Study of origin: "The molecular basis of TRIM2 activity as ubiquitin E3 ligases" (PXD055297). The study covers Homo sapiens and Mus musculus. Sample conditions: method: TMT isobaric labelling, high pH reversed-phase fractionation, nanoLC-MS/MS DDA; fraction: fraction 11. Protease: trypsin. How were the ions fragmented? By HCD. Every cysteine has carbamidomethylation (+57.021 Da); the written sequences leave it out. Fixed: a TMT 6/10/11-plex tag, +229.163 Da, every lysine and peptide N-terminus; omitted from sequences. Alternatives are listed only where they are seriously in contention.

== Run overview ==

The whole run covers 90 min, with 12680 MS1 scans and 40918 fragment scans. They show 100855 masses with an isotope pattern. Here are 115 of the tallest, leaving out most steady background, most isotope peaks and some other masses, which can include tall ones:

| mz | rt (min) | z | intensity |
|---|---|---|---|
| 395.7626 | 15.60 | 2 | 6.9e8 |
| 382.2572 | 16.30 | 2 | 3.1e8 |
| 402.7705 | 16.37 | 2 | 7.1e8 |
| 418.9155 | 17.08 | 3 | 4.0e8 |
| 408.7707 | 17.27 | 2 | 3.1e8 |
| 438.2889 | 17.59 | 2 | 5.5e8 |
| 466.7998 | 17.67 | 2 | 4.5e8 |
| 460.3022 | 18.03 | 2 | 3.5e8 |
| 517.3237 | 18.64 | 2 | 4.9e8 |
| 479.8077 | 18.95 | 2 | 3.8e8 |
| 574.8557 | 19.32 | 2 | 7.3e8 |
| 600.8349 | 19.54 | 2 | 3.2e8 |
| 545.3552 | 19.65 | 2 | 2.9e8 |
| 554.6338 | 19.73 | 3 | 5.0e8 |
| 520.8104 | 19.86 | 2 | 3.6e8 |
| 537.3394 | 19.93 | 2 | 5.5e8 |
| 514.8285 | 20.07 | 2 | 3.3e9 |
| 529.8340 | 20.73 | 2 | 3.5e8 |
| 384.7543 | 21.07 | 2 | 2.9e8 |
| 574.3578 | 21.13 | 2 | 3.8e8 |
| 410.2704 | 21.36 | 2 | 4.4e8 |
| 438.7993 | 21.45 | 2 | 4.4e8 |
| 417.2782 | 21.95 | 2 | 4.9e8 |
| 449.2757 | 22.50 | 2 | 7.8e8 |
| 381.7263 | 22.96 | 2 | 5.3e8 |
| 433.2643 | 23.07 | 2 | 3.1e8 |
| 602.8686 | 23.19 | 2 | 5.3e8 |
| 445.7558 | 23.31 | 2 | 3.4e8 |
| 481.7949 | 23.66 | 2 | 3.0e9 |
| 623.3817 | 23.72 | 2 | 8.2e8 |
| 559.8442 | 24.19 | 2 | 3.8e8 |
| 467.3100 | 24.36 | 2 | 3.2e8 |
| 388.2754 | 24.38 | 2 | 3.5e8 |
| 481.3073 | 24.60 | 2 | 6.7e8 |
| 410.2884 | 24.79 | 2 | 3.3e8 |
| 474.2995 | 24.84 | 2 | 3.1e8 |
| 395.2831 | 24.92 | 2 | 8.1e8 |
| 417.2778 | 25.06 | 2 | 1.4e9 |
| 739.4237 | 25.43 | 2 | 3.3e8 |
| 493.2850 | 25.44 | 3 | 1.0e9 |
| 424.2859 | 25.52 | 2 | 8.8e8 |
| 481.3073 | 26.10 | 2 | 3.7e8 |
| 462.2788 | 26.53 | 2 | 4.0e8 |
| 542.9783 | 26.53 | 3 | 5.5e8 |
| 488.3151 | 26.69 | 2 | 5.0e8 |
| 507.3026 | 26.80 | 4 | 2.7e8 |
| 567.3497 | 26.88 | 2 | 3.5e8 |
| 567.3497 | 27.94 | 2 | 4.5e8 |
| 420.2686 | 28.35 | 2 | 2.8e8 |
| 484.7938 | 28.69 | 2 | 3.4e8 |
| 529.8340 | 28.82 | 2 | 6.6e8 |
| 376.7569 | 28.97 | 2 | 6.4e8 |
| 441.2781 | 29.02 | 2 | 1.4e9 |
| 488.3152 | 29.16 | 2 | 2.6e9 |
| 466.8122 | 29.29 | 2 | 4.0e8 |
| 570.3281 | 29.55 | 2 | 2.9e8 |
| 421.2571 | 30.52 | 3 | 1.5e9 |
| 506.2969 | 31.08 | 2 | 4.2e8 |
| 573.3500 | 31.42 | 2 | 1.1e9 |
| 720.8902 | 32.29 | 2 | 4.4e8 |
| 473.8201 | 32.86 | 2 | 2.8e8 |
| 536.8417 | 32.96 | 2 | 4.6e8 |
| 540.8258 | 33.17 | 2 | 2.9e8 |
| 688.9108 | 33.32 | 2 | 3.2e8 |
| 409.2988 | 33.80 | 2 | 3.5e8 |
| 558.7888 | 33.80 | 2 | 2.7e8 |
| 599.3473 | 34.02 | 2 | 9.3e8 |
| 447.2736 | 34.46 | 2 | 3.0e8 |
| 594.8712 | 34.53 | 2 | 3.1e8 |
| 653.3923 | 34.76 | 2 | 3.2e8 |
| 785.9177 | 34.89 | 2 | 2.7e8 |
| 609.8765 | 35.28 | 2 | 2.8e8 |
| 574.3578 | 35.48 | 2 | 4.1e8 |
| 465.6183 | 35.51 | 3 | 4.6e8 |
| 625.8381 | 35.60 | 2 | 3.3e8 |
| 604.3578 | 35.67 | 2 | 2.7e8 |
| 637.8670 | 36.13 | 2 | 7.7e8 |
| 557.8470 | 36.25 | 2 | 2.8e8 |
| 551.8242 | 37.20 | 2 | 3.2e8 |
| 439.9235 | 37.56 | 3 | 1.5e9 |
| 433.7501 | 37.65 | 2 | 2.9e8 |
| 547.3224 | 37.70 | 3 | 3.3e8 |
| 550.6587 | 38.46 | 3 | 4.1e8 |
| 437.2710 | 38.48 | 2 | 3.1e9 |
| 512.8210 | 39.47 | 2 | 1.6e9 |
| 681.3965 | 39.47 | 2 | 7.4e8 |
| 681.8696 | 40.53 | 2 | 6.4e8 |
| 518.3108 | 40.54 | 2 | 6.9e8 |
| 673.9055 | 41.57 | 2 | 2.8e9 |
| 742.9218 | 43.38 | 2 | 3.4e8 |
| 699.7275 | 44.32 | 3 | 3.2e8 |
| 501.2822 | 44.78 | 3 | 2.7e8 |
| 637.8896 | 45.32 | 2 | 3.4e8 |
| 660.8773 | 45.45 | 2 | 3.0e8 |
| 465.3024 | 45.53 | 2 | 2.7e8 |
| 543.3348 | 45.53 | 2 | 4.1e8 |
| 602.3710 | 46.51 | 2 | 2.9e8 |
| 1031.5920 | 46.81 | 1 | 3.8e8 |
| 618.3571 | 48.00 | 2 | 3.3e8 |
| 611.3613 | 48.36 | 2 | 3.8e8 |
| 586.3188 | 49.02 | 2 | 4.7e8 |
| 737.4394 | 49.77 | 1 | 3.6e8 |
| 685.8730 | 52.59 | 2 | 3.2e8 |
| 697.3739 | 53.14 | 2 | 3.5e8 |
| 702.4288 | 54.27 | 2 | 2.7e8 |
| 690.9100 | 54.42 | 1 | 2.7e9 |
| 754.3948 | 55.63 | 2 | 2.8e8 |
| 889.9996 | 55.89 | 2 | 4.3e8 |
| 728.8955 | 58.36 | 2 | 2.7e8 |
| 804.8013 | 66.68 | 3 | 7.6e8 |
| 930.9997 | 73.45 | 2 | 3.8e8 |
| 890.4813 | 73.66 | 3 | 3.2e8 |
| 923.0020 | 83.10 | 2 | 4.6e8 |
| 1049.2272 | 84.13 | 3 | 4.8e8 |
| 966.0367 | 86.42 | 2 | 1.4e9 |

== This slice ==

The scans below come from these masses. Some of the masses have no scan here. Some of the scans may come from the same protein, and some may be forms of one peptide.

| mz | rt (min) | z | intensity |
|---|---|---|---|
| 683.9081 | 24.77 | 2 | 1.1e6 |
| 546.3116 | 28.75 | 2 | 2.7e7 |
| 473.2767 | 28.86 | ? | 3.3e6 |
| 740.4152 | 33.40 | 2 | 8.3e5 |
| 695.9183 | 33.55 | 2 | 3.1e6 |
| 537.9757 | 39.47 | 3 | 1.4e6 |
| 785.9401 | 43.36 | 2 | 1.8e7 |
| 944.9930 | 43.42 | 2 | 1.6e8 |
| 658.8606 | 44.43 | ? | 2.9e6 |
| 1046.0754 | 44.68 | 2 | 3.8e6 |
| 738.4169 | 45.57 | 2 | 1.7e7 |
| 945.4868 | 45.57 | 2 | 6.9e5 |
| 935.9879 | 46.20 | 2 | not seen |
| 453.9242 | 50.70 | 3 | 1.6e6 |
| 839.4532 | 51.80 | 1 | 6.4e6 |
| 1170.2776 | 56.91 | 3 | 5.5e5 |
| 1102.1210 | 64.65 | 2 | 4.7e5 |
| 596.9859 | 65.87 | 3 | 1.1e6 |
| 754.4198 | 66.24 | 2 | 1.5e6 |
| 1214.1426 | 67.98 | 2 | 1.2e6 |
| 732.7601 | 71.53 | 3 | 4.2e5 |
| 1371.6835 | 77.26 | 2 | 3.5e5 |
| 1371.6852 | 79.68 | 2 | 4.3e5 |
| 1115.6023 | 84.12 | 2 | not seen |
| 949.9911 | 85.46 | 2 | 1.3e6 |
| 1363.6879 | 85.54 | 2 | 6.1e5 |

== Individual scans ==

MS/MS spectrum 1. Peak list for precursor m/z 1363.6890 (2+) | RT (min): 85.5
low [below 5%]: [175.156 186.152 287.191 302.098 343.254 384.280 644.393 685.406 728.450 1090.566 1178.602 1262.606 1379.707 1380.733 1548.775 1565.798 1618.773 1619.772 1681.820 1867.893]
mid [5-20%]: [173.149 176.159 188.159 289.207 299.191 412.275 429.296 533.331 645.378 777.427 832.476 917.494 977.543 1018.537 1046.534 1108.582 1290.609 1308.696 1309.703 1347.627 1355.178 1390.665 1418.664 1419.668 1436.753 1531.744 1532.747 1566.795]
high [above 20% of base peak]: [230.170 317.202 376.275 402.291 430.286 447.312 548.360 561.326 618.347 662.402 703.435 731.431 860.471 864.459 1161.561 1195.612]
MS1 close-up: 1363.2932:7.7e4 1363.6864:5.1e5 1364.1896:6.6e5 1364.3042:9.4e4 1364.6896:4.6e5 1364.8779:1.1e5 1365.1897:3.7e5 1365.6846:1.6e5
Interpreted peaks: 230.170: tag ion | 317.202: b1 | 430.286: b2 | 376.275: y1 | 618.347: b4 | 662.402: y4 | 561.326: b3 | 447.312: y2 | 731.431: b5 | 860.471: b6 | 402.291: a2 | 864.459: y6 | 1161.561: b9 | 703.435: a5 | 1195.612: y9 | 548.360: y3 | 289.207: a1 | 1419.668: b12 iso1 | 1046.534: b8 | 777.427: y5 | 1418.664: b12 | 977.543: y7 | 533.331: a3 | 917.494: b7 | 832.476: a6 | 1347.627: b11 | 1290.609: b10 | 1108.582: y8 | 1355.178: precursor-NH3(2+) | 1532.747: b13 iso1 | 412.275: b2-H2O | 645.378: y4-NH3 | 1436.753: y12 | 1309.703: y10 iso1 | 1566.795: y13 iso1 | 1308.696: y10 | 1531.744: b13 | 1390.665: a12 | 1018.537: a8 | 302.098: internal-GED | 1565.798: y13 | 1619.772: b14 iso1 | 1618.773: b14 | 644.393: y4-H2O | 1548.775: y13-NH3 | 1262.606: a10 | 1090.566: y8-H2O
Suggested sequence: SIMGLEGEDEGAISMLSDNTAK, probability 99%

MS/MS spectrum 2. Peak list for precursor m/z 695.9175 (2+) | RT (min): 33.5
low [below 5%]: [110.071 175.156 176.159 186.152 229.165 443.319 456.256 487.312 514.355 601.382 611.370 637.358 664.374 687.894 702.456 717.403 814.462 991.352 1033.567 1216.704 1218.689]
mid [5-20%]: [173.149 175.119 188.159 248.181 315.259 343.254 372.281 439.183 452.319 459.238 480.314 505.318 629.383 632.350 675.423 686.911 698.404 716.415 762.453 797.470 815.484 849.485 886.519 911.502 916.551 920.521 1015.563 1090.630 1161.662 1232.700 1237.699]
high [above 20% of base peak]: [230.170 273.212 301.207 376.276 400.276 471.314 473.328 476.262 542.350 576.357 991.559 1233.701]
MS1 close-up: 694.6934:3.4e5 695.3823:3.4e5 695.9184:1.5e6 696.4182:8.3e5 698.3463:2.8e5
Interpreted peaks: 230.170: tag ion | 301.207: b1 | 400.276: b2 | 376.276: y1 | 471.314: b3 | 576.357: y3 | 991.559: y8 | 542.350: b4 | 273.212: a1 | 716.415: b6 | 849.485: y6 | 629.383: b5 | 920.521: y7 | 505.318: y2 | 372.281: a2 | 762.453: y5 | 675.423: y4 | 1090.630: y9 | 886.519: b8 | 815.484: b7 | 698.404: b6-H2O | 797.470: b7-H2O | 1015.563: b9 | 686.911: precursor-H2O(2+) | 443.319: a3 | 514.355: a4 | 487.312: y2-H2O | 611.370: b5-H2O
Suggested sequence: AVAASSVAEK, probability 99%

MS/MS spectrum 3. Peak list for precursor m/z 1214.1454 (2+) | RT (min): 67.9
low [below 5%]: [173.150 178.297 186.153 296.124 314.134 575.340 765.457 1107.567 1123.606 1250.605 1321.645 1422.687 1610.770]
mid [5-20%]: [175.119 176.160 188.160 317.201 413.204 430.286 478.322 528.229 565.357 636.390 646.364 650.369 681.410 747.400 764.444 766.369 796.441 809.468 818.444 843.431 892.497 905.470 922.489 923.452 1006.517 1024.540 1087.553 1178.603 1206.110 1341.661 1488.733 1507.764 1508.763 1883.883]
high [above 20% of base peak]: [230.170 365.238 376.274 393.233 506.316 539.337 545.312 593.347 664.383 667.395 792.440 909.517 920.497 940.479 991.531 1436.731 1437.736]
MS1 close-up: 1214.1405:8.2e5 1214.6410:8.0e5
Interpreted peaks: 230.170: tag ion | 393.233: b1 | 920.497: b6 | 593.347: b3 | 506.316: b2 | 792.440: b5 | 1437.736: y10 iso1 | 376.274: y1 | 991.531: b7 | 539.337: y2 | 664.383: b4 | 365.238: a1 | 667.395: y3 | 1436.731: y10 | 909.517: y5 | 478.322: a2 | 646.364: b4-H2O | 796.441: y4 | 528.229: internal-PSEVD | 892.497: y5-NH3 | 1508.763: y11 iso1 | 1024.540: y6 | 764.444: a5 | 636.390: a4 | 1507.764: y11 | 650.369: y3-NH3 | 413.204: internal-PSEV | 565.357: a3 | 1006.517: y6-H2O | 296.124: internal-PSE-H2O | 314.134: internal-PSE | 1123.606: y7 | 575.340: b3-H2O
Suggested sequence: YISAQQAPSEVDLEQYK, probability 99%

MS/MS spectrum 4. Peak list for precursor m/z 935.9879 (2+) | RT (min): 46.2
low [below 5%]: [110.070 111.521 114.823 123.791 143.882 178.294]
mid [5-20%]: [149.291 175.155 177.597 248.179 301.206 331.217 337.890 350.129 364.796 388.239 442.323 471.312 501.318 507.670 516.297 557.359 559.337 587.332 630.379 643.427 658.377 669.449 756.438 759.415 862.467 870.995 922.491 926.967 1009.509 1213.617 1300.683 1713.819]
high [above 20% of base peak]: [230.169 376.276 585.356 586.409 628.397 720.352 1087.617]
Interpreted peaks: 230.169: tag ion | 376.276: y1 | 516.297: b3 | 587.332: b4 | 658.377: b5 | 331.217: b1 | 1009.509: y7 | 630.379: a5 | 1213.617: b10 | 922.491: y6 | 759.415: y5 | 862.467: b7 | 559.337: a4 | 388.239: b2 | 926.967: precursor-H2O(2+)
Suggested sequence: TGQAAGFSYTD(-h2o)ANK, probability 45%; alternatively TGQAAGFSYT(-h2o)DANK, probability 40%

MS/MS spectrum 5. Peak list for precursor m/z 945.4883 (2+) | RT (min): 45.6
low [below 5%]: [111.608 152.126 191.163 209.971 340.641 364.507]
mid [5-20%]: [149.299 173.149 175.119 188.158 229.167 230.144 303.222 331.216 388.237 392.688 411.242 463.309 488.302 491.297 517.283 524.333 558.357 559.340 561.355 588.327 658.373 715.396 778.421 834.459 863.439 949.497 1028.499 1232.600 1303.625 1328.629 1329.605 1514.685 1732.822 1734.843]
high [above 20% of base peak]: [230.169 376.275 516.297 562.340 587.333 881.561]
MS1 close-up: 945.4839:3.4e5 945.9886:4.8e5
Interpreted peaks: 230.169: tag ion | 376.275: y1 | 562.340: y3 | 516.297: b3 | 587.333: b4 | 331.216: b1 | 715.396: b6 | 388.237: b2 | 658.373: b5 | 488.302: a3 | 559.340: a4 | 491.297: y2 | 1232.600: y9 | 1514.685: b13 | 1028.499: y7 | 303.222: a1 | 778.421: y5 | 1303.625: y10 | 1328.629: b11 | 949.497: b8
Suggested sequence: TGQAAGFSYTDAN(deam)K, probability 99%

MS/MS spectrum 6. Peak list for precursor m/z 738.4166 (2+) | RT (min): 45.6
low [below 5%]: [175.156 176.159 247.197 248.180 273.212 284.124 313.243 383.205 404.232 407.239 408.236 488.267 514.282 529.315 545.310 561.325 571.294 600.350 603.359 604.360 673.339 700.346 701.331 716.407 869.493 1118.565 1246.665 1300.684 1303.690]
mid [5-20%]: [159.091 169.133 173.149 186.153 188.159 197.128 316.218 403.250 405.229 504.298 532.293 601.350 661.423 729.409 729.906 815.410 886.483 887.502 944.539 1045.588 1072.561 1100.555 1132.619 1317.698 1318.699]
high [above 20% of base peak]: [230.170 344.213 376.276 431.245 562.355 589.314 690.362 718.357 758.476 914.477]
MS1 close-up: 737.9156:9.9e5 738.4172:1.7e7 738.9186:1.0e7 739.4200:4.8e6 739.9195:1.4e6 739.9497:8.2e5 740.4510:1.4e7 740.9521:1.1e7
Interpreted peaks: 230.170: tag ion | 758.476: y4 | 718.357: b5 | 562.355: y2 | 376.276: y1 | 344.213: b1 | 690.362: a5 | 914.477: b7 | 431.245: b2 | 589.314: b4 | 815.410: b6 | 532.293: b3 | 403.250: a2 | 886.483: a7 | 316.218: a1 | 729.906: precursor-NH3(2+) | 944.539: y6 | 159.091: immonium W | 504.298: a3 | 1132.619: y8 | 661.423: y3 | 729.409: precursor-H2O(2+) | 1100.555: b8 | 1045.588: y7 | 169.133: internal-PV-CO | 197.128: internal-PV | 1072.561: a8 | 701.331: b5-NH3 | 383.205: internal-PVW | 514.282: b3-H2O | 700.346: b5-H2O | 284.124: internal-GEP
Suggested sequence: NSTGEPVWK, probability 99%

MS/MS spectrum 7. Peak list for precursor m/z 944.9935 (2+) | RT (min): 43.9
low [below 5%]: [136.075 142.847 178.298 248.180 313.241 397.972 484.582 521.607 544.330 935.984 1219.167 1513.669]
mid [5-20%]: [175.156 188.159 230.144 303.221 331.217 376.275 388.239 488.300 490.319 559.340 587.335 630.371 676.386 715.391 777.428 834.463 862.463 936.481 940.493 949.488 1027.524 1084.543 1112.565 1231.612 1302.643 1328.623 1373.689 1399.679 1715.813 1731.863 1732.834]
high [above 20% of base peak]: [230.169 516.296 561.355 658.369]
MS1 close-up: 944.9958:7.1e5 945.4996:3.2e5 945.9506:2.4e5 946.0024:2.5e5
Compared with scan 5, this peptide measures about 0.99 Da lighter. Shared peaks include that scan's b2, b3, b4, b5, b6, b8, b11 and y1. Moved by the same mass: that scan's y2 to 490.319, y3 to 561.355, y5 to 777.428, y7 to 1027.524, y9 to 1231.612.
Interpreted peaks: 230.169: tag ion | 561.355: y3 | 516.296: b3 | 658.369: b5 | 376.275: y1 | 587.335: b4 | 1328.623: b11 | 676.386: y4 | 331.217: b1 | 715.391: b6 | 1027.524: y7 | 488.300: a3 | 862.463: b7 | 559.340: a4 | 388.239: b2 | 834.463: a7 | 1302.643: y10 | 936.481: precursor-NH3(2+) | 1231.612: y9 | 490.319: y2 | 777.428: y5 | 303.221: a1 | 949.488: b8 | 1373.689: y11 | 1399.679: b12 | 1112.565: b9 | 940.493: y6 | 136.075: immonium Y | 544.330: y3-NH3 | 935.984: precursor-H2O(2+)
Suggested sequence: TGQAAGFSYTDANK, probability 99%

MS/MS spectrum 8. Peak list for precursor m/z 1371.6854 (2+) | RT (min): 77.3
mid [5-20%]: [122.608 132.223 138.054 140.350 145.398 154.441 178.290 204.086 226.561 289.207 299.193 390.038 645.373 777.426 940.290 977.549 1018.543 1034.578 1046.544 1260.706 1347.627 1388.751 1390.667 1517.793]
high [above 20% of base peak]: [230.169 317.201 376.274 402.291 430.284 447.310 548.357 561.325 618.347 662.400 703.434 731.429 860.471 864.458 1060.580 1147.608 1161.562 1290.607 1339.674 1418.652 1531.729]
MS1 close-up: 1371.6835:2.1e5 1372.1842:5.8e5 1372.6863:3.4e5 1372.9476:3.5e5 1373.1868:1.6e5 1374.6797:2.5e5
Compared with scan 1, the neutral mass is about 15.99 Da heavier. The peaks in common include that scan's b12, y1, y2, y3, y4, y5, y6 and y7.
Interpreted peaks: 230.169: tag ion | 662.400: y4 | 317.201: b1 | 376.274: y1 | 430.284: b2 | 860.471: b6 | 618.347: b4 | 1339.674: precursor-CH4SO(2+) | 1161.562: b9 | 561.325: b3 | 1147.608: y9-CH4SO | 447.310: y2 | 703.434: a5 | 1418.652: b12 | 864.458: y6 | 548.357: y3 | 731.429: b5 | 402.291: a2 | 1290.607: b10 | 1060.580: y8-CH4SO | 977.549: y7 | 1388.751: y12-CH4SO | 1517.793: y13-CH4SO | 1347.627: b11 | 289.207: a1 | 777.426: y5 | 645.373: y4-NH3 | 1390.667: a12
Suggested sequence: SIMGLEGEDEGAISM(ox)LSDNTAK, probability 99%

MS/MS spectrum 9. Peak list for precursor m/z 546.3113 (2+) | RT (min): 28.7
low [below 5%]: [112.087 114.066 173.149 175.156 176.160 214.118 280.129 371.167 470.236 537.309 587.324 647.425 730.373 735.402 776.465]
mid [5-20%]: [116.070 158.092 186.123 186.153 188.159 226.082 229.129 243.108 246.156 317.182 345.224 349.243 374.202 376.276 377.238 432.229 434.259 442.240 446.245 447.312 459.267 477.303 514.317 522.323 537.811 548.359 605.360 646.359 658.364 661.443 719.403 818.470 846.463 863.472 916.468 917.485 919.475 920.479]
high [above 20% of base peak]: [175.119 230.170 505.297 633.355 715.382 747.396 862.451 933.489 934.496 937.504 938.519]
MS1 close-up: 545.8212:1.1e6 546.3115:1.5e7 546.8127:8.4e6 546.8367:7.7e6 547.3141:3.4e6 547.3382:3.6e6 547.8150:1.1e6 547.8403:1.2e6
Interpreted peaks: 230.170: tag ion | 175.119: y1 | 747.396: b5 | 633.355: b4 | 505.297: b3 | 715.382: y7 | 846.463: b6 | 377.238: b1 | 349.243: a1 | 229.129: y2-NH3 | 434.259: b2 | 158.092: y1-NH3 | 818.470: a6 | 442.240: y4-NH3 | 246.156: y2 | 719.403: a5 | 477.303: a3 | 605.360: a4 | 186.123: internal-NV-CO | 345.224: y3 | 658.364: y6 | 459.267: y4 | 243.108: internal-QN | 730.373: b5-NH3 | 587.324: y5 | 112.087: immonium R-NH3 | 537.309: precursor-H2O(2+) | 371.167: internal-GAQN | 214.118: internal-NV
Suggested sequence: FGAQNVAR, probability 99%

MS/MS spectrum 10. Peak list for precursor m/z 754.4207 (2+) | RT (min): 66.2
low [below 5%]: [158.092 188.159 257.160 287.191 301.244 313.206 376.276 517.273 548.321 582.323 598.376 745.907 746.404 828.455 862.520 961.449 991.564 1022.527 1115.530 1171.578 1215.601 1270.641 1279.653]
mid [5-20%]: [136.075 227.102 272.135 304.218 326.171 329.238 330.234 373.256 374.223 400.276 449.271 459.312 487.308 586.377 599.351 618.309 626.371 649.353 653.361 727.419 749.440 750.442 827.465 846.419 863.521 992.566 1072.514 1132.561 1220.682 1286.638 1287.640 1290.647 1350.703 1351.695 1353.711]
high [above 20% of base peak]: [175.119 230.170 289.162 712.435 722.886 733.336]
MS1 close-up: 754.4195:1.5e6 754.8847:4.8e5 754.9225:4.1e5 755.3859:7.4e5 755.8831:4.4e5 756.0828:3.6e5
Interpreted peaks: 289.162: y2 | 230.170: tag ion | 175.119: y1 | 586.377: b4 | 487.308: b3 | 272.135: y2-NH3 | 749.440: b5 | 374.223: b2 | 136.075: immonium Y | 459.312: a3 | 287.191: b1 | 991.564: b7 | 158.092: y1-NH3 | 862.520: b6 | 517.273: y4 | 746.404: precursor-NH3(2+) iso1 | 745.907: precursor-NH3(2+)
Suggested sequence: GSIVYLEIDNR, probability 99%

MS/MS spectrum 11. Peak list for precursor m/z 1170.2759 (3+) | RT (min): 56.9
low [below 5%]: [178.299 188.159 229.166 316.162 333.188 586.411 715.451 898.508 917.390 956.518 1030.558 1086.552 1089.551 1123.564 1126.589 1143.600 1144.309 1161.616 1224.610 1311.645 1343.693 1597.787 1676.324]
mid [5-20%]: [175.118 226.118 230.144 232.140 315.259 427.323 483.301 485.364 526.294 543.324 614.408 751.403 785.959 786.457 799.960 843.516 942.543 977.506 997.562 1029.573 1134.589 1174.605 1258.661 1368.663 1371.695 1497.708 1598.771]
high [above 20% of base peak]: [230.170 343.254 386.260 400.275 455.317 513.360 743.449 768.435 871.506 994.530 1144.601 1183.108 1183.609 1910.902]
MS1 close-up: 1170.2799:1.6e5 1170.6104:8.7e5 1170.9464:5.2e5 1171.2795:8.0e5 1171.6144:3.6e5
Interpreted peaks: 1144.601: b9 | 230.170: tag ion | 1183.609: y21(2+) iso1 | 768.435: y7 | 994.530: y9 | 1183.108: y21(2+) | 1910.902: y19 | 455.317: internal-PK | 513.360: b3 | 400.275: b2 | 743.449: b5 | 343.254: b1 | 871.506: b6 | 543.324: y5 | 799.960: b11(2+) | 942.543: b7 | 1368.663: y13 | 614.408: b4 | 315.259: a1 | 485.364: a3 | 226.118: internal-PQ | 427.323: internal-PK-CO | 1134.589: y20(2+) | 1029.573: b8 | 175.118: y1 | 843.516: a6 | 1598.771: y15 | 1174.605: y21-NH3(2+) | 232.140: y2 | 751.403: y7-NH3 | 526.294: y5-NH3 | 977.506: y9-NH3 | 1497.708: y14 | 715.451: a5 | 1123.564: y10 | 1126.589: b9-H2O | 333.188: y3 | 1224.610: y11 | 586.411: a4 | 1311.645: y12 | 316.162: y3-NH3
Suggested sequence: LGLTEQASDPKPGASTEGSTEPEPQPLTGR, probability 99%

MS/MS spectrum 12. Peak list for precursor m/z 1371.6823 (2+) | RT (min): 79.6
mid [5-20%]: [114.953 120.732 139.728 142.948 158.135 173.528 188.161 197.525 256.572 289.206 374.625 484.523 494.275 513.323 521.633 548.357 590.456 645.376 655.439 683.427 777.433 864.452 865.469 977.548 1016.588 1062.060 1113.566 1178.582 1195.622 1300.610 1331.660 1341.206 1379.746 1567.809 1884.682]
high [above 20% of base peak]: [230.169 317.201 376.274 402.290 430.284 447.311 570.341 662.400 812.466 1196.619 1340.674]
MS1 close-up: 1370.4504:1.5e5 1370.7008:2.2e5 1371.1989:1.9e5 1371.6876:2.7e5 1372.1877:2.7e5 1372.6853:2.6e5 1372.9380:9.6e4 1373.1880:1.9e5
The same precursor as scan 8, but 2 min later. A modification may sit on another residue here, which would move the fragments between the two sites. Recurring here: that scan's b2, y1, y2, y3, y4, y5, y6 and y7.
Interpreted peaks: 230.169: tag ion | 376.274: y1 | 402.290: a2 | 662.400: y4 | 447.311: y2 | 317.201: b1 | 430.284: b2 | 812.466: b6-CH4SO | 1196.619: y9 iso1 | 570.341: b4-CH4SO | 1195.622: y9 | 1113.566: b9-CH4SO | 513.323: b3-CH4SO | 683.427: b5-CH4SO | 548.357: y3 | 289.206: a1 | 977.548: y7 | 645.376: y4-NH3 | 777.433: y5 | 864.452: y6 | 1379.746: y11 | 1178.582: y9-NH3
Suggested sequence: SIM(ox)GLEGEDEGAISMLSDNTAK, probability 98%

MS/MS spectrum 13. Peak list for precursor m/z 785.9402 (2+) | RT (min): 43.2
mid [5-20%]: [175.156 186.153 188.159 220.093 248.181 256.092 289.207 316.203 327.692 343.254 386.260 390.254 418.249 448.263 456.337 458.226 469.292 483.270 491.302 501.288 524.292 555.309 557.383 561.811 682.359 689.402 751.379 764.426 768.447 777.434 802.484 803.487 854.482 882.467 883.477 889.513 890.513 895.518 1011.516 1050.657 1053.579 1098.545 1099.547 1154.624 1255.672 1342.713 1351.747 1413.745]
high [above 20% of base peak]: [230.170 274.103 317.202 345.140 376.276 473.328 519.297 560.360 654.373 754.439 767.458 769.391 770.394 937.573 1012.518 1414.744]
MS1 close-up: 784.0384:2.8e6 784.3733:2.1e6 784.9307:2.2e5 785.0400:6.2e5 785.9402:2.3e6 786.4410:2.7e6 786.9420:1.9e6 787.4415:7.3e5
Interpreted peaks: 230.170: tag ion | 473.328: y2 | 560.360: y3 | 317.202: b1 | 376.276: y1 | 519.297: b3 | 769.391: b5 | 682.359: b4 | 418.249: b2 | 1011.516: b7 | 689.402: y4 | 883.477: b6 iso1 | 289.207: a1 | 882.467: b6 | 390.254: a2 | 889.513: y6 | 491.302: a3 | 501.288: b3-H2O | 1098.545: b8 | 802.484: y5 | 751.379: b5-H2O | 854.482: a6
Suggested sequence: STTYSLESPK, probability 99%

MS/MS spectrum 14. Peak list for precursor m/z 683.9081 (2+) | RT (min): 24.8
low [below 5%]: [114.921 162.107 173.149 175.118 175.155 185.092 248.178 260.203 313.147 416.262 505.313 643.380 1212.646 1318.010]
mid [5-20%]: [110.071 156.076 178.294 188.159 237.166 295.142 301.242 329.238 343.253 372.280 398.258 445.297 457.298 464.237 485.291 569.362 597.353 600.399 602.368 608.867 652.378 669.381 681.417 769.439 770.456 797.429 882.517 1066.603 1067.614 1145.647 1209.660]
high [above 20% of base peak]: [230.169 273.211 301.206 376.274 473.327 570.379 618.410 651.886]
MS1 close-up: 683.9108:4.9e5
Interpreted peaks: 230.169: tag ion | 376.274: y1 | 570.379: y3 | 301.206: b1 | 273.211: a1 | 473.327: y2 | 797.429: b6 | 882.517: y6 | 769.439: a6 | 1067.614: y8 iso1 | 485.291: b3 | 1066.603: y8 | 457.298: a3 | 295.142: internal-PSQ-H2O | 681.417: y4-NH3 | 398.258: b2 | 669.381: b5 | 313.147: internal-PSQ | 185.092: internal-PS
Suggested sequence: APSPSQPPK, probability 99%

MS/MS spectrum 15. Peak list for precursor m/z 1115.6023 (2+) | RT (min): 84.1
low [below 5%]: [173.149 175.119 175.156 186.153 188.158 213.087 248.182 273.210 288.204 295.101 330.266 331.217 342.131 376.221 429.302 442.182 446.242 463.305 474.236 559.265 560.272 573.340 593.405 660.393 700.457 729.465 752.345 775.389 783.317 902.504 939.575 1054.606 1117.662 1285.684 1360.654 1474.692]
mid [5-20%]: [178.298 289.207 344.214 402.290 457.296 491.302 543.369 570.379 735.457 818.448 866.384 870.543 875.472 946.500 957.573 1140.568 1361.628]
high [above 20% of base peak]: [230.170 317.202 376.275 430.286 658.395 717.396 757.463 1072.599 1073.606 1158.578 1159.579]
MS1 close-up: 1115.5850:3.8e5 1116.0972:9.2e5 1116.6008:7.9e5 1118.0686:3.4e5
Interpreted peaks: 658.395: b4 | 230.170: tag ion | 376.275: y1 | 717.396: y4 | 757.463: b5 | 430.286: b2 | 1159.579: y9 iso1 | 1158.578: y9 | 1073.606: b8 iso1 | 317.202: b1 | 1072.599: b8 | 543.369: b3 | 946.500: y7 | 491.302: y2 | 870.543: b6 | 402.290: a2 | 875.472: y6 | 1140.568: y9-H2O | 818.448: y5 | 289.207: a1 | 957.573: b7 | 213.087: internal-DP | 729.465: a5 | 1054.606: b8-H2O | 342.131: internal-PED | 939.575: b7-H2O
Suggested sequence: SLLDVISDPDAGTPEDK, probability 90%

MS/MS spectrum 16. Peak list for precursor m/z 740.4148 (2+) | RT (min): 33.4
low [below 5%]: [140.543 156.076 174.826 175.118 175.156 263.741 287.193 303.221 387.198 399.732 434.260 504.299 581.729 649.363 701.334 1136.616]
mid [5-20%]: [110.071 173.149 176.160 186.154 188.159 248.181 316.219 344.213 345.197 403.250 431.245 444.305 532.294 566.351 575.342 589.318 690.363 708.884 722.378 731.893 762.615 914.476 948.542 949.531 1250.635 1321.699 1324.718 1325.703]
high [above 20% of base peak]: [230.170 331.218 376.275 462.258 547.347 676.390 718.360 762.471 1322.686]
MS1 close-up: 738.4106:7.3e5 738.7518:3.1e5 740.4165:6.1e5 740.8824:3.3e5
Compared with scan 6, this peptide measures about 4.00 Da heavier. The peaks in common include scan 6's b1, b2, b3, b4, b5, b7 and y1. Moved by the same mass: scan 6's y2 to 566.351, y4 to 762.471, y6 to 948.542, y8 to 1136.616.
Interpreted peaks: 230.170: tag ion | 762.471: y4 | 718.360: b5 | 376.275: y1 | 690.363: a5 | 344.213: b1 | 948.542: y6 | 316.219: a1 | 566.351: y2 | 431.245: b2 | 731.893: precursor-NH3(2+) | 532.294: b3 | 589.318: b4 | 914.476: b7 | 403.250: a2 | 504.299: a3 | 1136.616: y8 | 701.334: b5-NH3
Suggested sequence: NSTGEPVW(kyn)K, probability 90%

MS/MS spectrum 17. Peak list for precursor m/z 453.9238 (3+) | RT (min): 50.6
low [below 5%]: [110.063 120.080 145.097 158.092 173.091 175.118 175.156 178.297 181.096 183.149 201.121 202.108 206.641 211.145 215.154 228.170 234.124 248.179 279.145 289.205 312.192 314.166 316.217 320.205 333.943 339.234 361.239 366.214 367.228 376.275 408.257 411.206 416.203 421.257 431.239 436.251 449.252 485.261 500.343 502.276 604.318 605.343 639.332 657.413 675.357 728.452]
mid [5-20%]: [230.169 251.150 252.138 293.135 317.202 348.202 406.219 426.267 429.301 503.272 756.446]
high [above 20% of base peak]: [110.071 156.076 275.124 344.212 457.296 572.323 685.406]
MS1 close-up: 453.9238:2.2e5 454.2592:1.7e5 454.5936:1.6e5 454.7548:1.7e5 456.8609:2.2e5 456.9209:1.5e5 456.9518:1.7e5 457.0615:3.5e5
Interpreted peaks: 572.323: b3 | 275.124: y2-H2O | 685.406: b4 | 110.071: immonium H | 156.076: y1 | 344.212: b1 | 457.296: b2 | 503.272: y4 | 293.135: y2 | 348.202: internal-PLH | 756.446: b5 | 230.169: tag ion | 252.138: y4(2+) | 429.301: a2 | 251.150: internal-LH | 406.219: y3 | 604.318: y5 | 173.091: internal-AT | 449.252: internal-TPLH | 675.357: y6 | 485.261: y4-H2O | 183.149: internal-PL-CO | 316.217: a1 | 657.413: a4 | 728.452: a5 | 211.145: internal-PL | 145.097: internal-AT-CO | 312.192: internal-TPL
Suggested sequence: NIDLATPLHH, probability 99%

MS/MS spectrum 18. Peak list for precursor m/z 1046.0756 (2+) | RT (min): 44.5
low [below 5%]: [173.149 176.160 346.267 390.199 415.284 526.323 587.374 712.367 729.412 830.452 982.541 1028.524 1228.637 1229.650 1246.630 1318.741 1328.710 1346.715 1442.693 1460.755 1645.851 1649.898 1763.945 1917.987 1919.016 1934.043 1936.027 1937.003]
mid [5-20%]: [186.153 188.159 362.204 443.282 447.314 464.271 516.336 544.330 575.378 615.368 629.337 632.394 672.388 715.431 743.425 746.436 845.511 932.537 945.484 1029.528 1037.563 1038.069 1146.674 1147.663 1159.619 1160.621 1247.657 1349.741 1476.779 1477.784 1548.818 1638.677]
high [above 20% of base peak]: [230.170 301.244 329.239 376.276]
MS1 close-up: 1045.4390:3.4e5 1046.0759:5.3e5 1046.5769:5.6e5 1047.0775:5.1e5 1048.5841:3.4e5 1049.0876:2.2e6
Interpreted peaks: 230.170: tag ion | 329.239: b1 | 376.276: y1 | 301.244: a1 | 615.368: b4 | 945.484: b8 | 746.436: y5 | 443.282: b2 | 447.314: y2 | 544.330: b3 | 632.394: y4 | 672.388: b5 | 743.425: b6 | 516.336: a3 | 1038.069: precursor-NH3(2+) iso1 | 932.537: y7 | 1160.621: b10 iso1 | 715.431: a6 | 1159.619: b10 | 845.511: y6 | 575.378: y3 | 1146.674: y9 | 1477.784: y13 iso1 | 1476.779: y13 | 1037.563: precursor-NH3(2+) | 587.374: a4 | 1229.650: b11-H2O iso1 | 1228.637: b11-H2O | 830.452: b7 | 1028.524: b9-H2O | 526.323: b3-H2O | 729.412: y5-NH3 | 415.284: a2
Suggested sequence: VNTAGASDTLSVNGQAK, probability 99%

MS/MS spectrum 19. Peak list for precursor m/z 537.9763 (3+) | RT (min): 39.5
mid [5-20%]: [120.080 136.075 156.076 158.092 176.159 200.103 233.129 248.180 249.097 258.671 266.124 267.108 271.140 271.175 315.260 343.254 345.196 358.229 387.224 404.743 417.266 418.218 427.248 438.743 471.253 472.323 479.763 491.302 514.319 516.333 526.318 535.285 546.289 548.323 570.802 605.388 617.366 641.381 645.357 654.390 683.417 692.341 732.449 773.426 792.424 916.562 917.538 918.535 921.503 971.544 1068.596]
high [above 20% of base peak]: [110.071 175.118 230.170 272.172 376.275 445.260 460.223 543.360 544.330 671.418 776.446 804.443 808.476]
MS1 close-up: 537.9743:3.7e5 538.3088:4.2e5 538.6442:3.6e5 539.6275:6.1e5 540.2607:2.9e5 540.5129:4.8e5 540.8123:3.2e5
Interpreted peaks: 544.330: b3 | 110.071: immonium H | 671.418: y6 | 230.170: tag ion | 543.360: y5 | 804.443: b5 | 445.260: b2 | 175.118: y1 | 808.476: y7 | 776.446: a5 | 358.229: b1 | 472.323: y4 | 516.333: a3 | 654.390: y6-NH3 | 641.381: b4 | 158.092: y1-NH3 | 526.318: b3-H2O | 535.285: b7(2+) | 404.743: y7(2+) | 136.075: immonium Y | 266.124: internal-HQ | 271.175: y2-NH3 | 971.544: y8 | 570.802: b8(2+) | 1068.596: y9 | 427.248: b2-H2O | 200.103: internal-QA | 417.266: a2 | 271.140: internal-QAA | 471.253: b6(2+)
Suggested sequence: QSVPYHQAALLR, probability 99%

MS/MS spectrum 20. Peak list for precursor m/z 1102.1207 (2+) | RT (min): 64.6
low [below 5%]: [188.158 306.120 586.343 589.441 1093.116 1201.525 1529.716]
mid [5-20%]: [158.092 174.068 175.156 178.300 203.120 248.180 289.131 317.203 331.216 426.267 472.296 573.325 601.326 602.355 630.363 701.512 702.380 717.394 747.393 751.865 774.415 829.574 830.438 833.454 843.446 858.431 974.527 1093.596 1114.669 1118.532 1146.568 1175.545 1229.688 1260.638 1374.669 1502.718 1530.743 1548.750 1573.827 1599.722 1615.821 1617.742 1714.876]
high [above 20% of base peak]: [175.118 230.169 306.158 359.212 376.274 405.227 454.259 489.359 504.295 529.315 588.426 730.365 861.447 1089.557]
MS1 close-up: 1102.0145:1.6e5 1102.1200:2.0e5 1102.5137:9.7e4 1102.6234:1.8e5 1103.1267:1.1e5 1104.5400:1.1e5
Interpreted peaks: 230.169: tag ion | 376.274: y1 | 359.212: b1 | 489.359: y2 | 1089.557: b9 | 588.426: y3 | 861.447: b7 | 529.315: b3 | 472.296: b2 | 331.216: a1 | 1114.669: y8 | 630.363: b4 | 701.512: y4 | 974.527: b8 | 1502.718: b13 | 1260.638: b11 | 774.415: b6 | 1374.669: b12 | 717.394: b5 | 833.454: a7 | 843.446: b7-H2O | 1093.596: precursor-NH3(2+) | 1615.821: b14 | 1714.876: b15 | 829.574: y5 | 1146.568: b10 | 1229.688: y9 | 1093.116: precursor-H2O(2+)
Suggested sequence: ELGTSGSIDGNNQLVIK, probability 99%

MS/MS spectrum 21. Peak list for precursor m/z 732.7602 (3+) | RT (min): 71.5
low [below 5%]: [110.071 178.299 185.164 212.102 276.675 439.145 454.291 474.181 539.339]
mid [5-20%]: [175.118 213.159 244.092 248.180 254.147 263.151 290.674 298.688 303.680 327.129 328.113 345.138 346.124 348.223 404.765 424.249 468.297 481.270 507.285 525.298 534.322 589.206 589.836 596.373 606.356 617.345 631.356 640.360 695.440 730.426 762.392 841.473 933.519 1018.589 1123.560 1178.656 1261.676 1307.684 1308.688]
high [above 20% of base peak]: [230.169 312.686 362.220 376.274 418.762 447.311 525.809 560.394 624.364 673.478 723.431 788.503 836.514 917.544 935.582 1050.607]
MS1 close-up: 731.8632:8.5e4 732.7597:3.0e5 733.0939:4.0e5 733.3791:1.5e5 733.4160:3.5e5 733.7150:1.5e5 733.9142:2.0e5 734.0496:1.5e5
Interpreted peaks: 447.311: y2 | 560.394: y3 | 362.220: b5(2+) | 376.274: y1 | 723.431: b5 | 418.762: b6(2+) | 836.514: b6 | 312.686: b4(2+) | 624.364: b4 | 230.169: tag ion | 788.503: y5 | 935.582: b7 | 525.809: b8(2+) | 673.478: y4 | 1050.607: b8 | 917.544: y6 | 525.298: b3 | 1018.589: y7 | 303.680: b4-H2O(2+) | 762.392: b12(2+) | 424.249: b2 | 468.297: b7(2+) | 346.124: internal-TED | 244.092: internal-DQ | 263.151: b3(2+) | 640.360: b10(2+) | 589.836: b9(2+) | 1261.676: y9 | 213.159: internal-VL | 254.147: b3-H2O(2+) | 596.373: a4 | 606.356: b4-H2O | 507.285: b3-H2O | 328.113: internal-TED-H2O | 345.138: internal-DQT | 695.440: a5 | 327.129: internal-DQT-H2O | 185.164: internal-VL-CO | 474.181: internal-DQTE | 110.071: immonium H
Suggested sequence: GHTVVLVDQTEDILAK, probability 99%

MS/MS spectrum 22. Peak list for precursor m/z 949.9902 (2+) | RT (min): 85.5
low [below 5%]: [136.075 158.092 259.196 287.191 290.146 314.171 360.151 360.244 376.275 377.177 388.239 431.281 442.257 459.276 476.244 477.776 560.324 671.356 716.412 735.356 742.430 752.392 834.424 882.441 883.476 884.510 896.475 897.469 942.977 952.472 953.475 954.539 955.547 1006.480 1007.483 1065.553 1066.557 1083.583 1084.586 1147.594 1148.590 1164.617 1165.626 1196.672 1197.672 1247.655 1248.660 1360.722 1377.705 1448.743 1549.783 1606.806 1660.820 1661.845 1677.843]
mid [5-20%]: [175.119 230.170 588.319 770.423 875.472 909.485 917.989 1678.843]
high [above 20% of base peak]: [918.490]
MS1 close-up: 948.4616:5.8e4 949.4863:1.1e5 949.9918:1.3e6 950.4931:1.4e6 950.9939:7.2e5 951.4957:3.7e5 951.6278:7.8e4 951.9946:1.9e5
Interpreted peaks: 175.119: y1 | 230.170: tag ion | 588.319: b4 | 917.989: precursor-CH4SO(2+) | 770.423: b6-CH4SO | 560.324: a4 | 752.392: y6 | 388.239: b2 | 1084.586: b9-CH4SO iso1 | 459.276: b3 | 671.356: b5-CH4SO | 1083.583: b9-CH4SO | 287.191: b1 | 360.244: a2 | 360.151: y3-NH3 | 955.547: b8-CH4SO iso1 | 953.475: y8 iso1 | 952.472: y8 | 1065.553: y9 | 954.539: b8-CH4SO | 431.281: a3 | 1247.655: y11-CH4SO | 735.356: b5 | 1148.590: b9 iso1 | 834.424: b6 | 314.171: internal-LAE | 158.092: y1-NH3 | 1164.617: y10 | 377.177: y3 | 136.075: immonium Y | 1147.594: b9 | 1196.672: b10-CH4SO | 259.196: a1 | 476.244: y4 | 290.146: y2
Suggested sequence: GTAEM(ox)VLAELYVSDR, probability 99%

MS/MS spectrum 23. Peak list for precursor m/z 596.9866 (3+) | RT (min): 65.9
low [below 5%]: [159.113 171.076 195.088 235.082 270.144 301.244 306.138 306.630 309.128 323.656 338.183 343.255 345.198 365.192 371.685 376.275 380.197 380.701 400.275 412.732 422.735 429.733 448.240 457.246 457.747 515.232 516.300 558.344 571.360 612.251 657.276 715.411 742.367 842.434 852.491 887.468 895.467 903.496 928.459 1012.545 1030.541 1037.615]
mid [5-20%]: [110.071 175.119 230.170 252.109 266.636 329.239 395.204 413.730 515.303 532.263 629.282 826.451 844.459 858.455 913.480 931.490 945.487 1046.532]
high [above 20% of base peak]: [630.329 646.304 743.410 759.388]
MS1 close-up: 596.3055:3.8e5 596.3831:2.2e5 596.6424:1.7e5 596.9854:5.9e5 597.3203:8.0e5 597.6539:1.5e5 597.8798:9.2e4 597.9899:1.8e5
Interpreted peaks: 630.329: b4 | 759.388: y6 | 646.304: y5 | 743.410: b5 | 945.487: y8 | 395.204: y3 | 913.480: b7-H2O | 532.263: y4 | 515.303: b3 | 931.490: b7 | 110.071: immonium H | 230.170: tag ion | 175.119: y1 | 1046.532: y9 | 858.455: y7 | 329.239: b1 | 826.451: b6-H2O | 844.459: b6 | 629.282: y5-NH3 | 266.636: y4(2+) | 252.109: internal-NH | 742.367: y6-NH3 | 323.656: y5(2+) | 400.275: b2 | 380.197: y6(2+) | 1012.545: b8-H2O | 301.244: a1 | 928.459: y8-NH3 | 371.685: y6-NH3(2+) | 338.183: y2 | 903.496: a7 | 195.088: internal-HG | 515.232: y4-NH3 | 365.192: internal-INH | 309.128: internal-NHG | 429.733: y7(2+)
Suggested sequence: VADDLTSVINHGYR, probability 99%

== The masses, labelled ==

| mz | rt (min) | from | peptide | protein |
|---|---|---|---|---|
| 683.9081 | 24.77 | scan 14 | APSPSQPPK | Pds5b |
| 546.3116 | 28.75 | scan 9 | FGAQNVAR | Terf2ip |
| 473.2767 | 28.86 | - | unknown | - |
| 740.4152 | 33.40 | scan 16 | NSTGEPVW(kyn)K | Scfd1 |
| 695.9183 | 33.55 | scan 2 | AVAASSVAEK | Jph4 |
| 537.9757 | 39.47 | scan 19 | QSVPYHQAALLR | Jph4 |
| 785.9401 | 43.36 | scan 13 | STTYSLESPK | Pds5b |
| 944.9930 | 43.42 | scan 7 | TGQAAGFSYTDANK | Cycs |
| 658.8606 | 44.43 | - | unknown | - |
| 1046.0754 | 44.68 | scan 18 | VNTAGASDTLSVNGQAK | Acbd3 |
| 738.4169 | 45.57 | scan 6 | NSTGEPVWK | Scfd1 |
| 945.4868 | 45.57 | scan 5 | TGQAAGFSYTDAN(deam)K | Cycs |
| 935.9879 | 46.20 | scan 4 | TGQAAGFSYTD(-h2o)ANK (site uncertain) | Cycs |
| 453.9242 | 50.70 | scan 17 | NIDLATPLHH | Scfd1 |
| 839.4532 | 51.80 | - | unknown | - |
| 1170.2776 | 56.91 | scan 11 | LGLTEQASDPKPGASTEGSTEPEPQPLTGR | Terf2ip |
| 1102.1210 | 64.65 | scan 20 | ELGTSGSIDGNNQLVIK | Eif2s2 |
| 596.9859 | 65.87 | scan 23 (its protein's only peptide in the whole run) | VADDLTSVINHGYR | Trim35 (rests on one peptide) |
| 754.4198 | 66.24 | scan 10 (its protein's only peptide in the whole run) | GSIVYLEIDNR | Notch1 (rests on one peptide) |
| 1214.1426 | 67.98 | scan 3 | YISAQQAPSEVDLEQYK | Scfd1 |
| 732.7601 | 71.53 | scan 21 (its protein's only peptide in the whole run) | GHTVVLVDQTEDILAK | Hadh (rests on one peptide) |
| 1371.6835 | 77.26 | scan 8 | SIMGLEGEDEGAISM(ox)LSDNTAK | Scfd1 |
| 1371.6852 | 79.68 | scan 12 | SIM(ox)GLEGEDEGAISMLSDNTAK | Scfd1 |
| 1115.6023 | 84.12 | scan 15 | SLLDVISDPDAGTPEDK | Scfd1 |
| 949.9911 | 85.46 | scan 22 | GTAEM(ox)VLAELYVSDR | Nars1 |
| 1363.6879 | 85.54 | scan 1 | SIMGLEGEDEGAISMLSDNTAK | Scfd1 |

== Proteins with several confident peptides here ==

- Scans 1, 3, 6, 8, 12, 15, 16 and 17: 5 peptides of Sec1 family domain-containing protein 1 (Scfd1, Q8BRF7). These scans cover residues 33-41, 261-270, 357-378, 434-450 and 458-474 of its 639 residues.
- Scans 2 and 19: 2 peptides of Junctophilin-4 (Jph4, Q80WT0). These scans cover residues 145-156 and 392-401 of its 628 residues.
- Scans 9 and 11: 2 peptides of Telomeric repeat-binding factor 2-interacting protein 1 (Terf2ip, Q91VL8). These scans cover residues 101-130 and 379-386 of its 393 residues.
- Scans 13 and 14: 2 peptides of Sister chromatid cohesion protein PDS5 homolog B (Pds5b, Q4VA53). These scans cover residues 1080-1089 and 1379-1387 of its 1446 residues.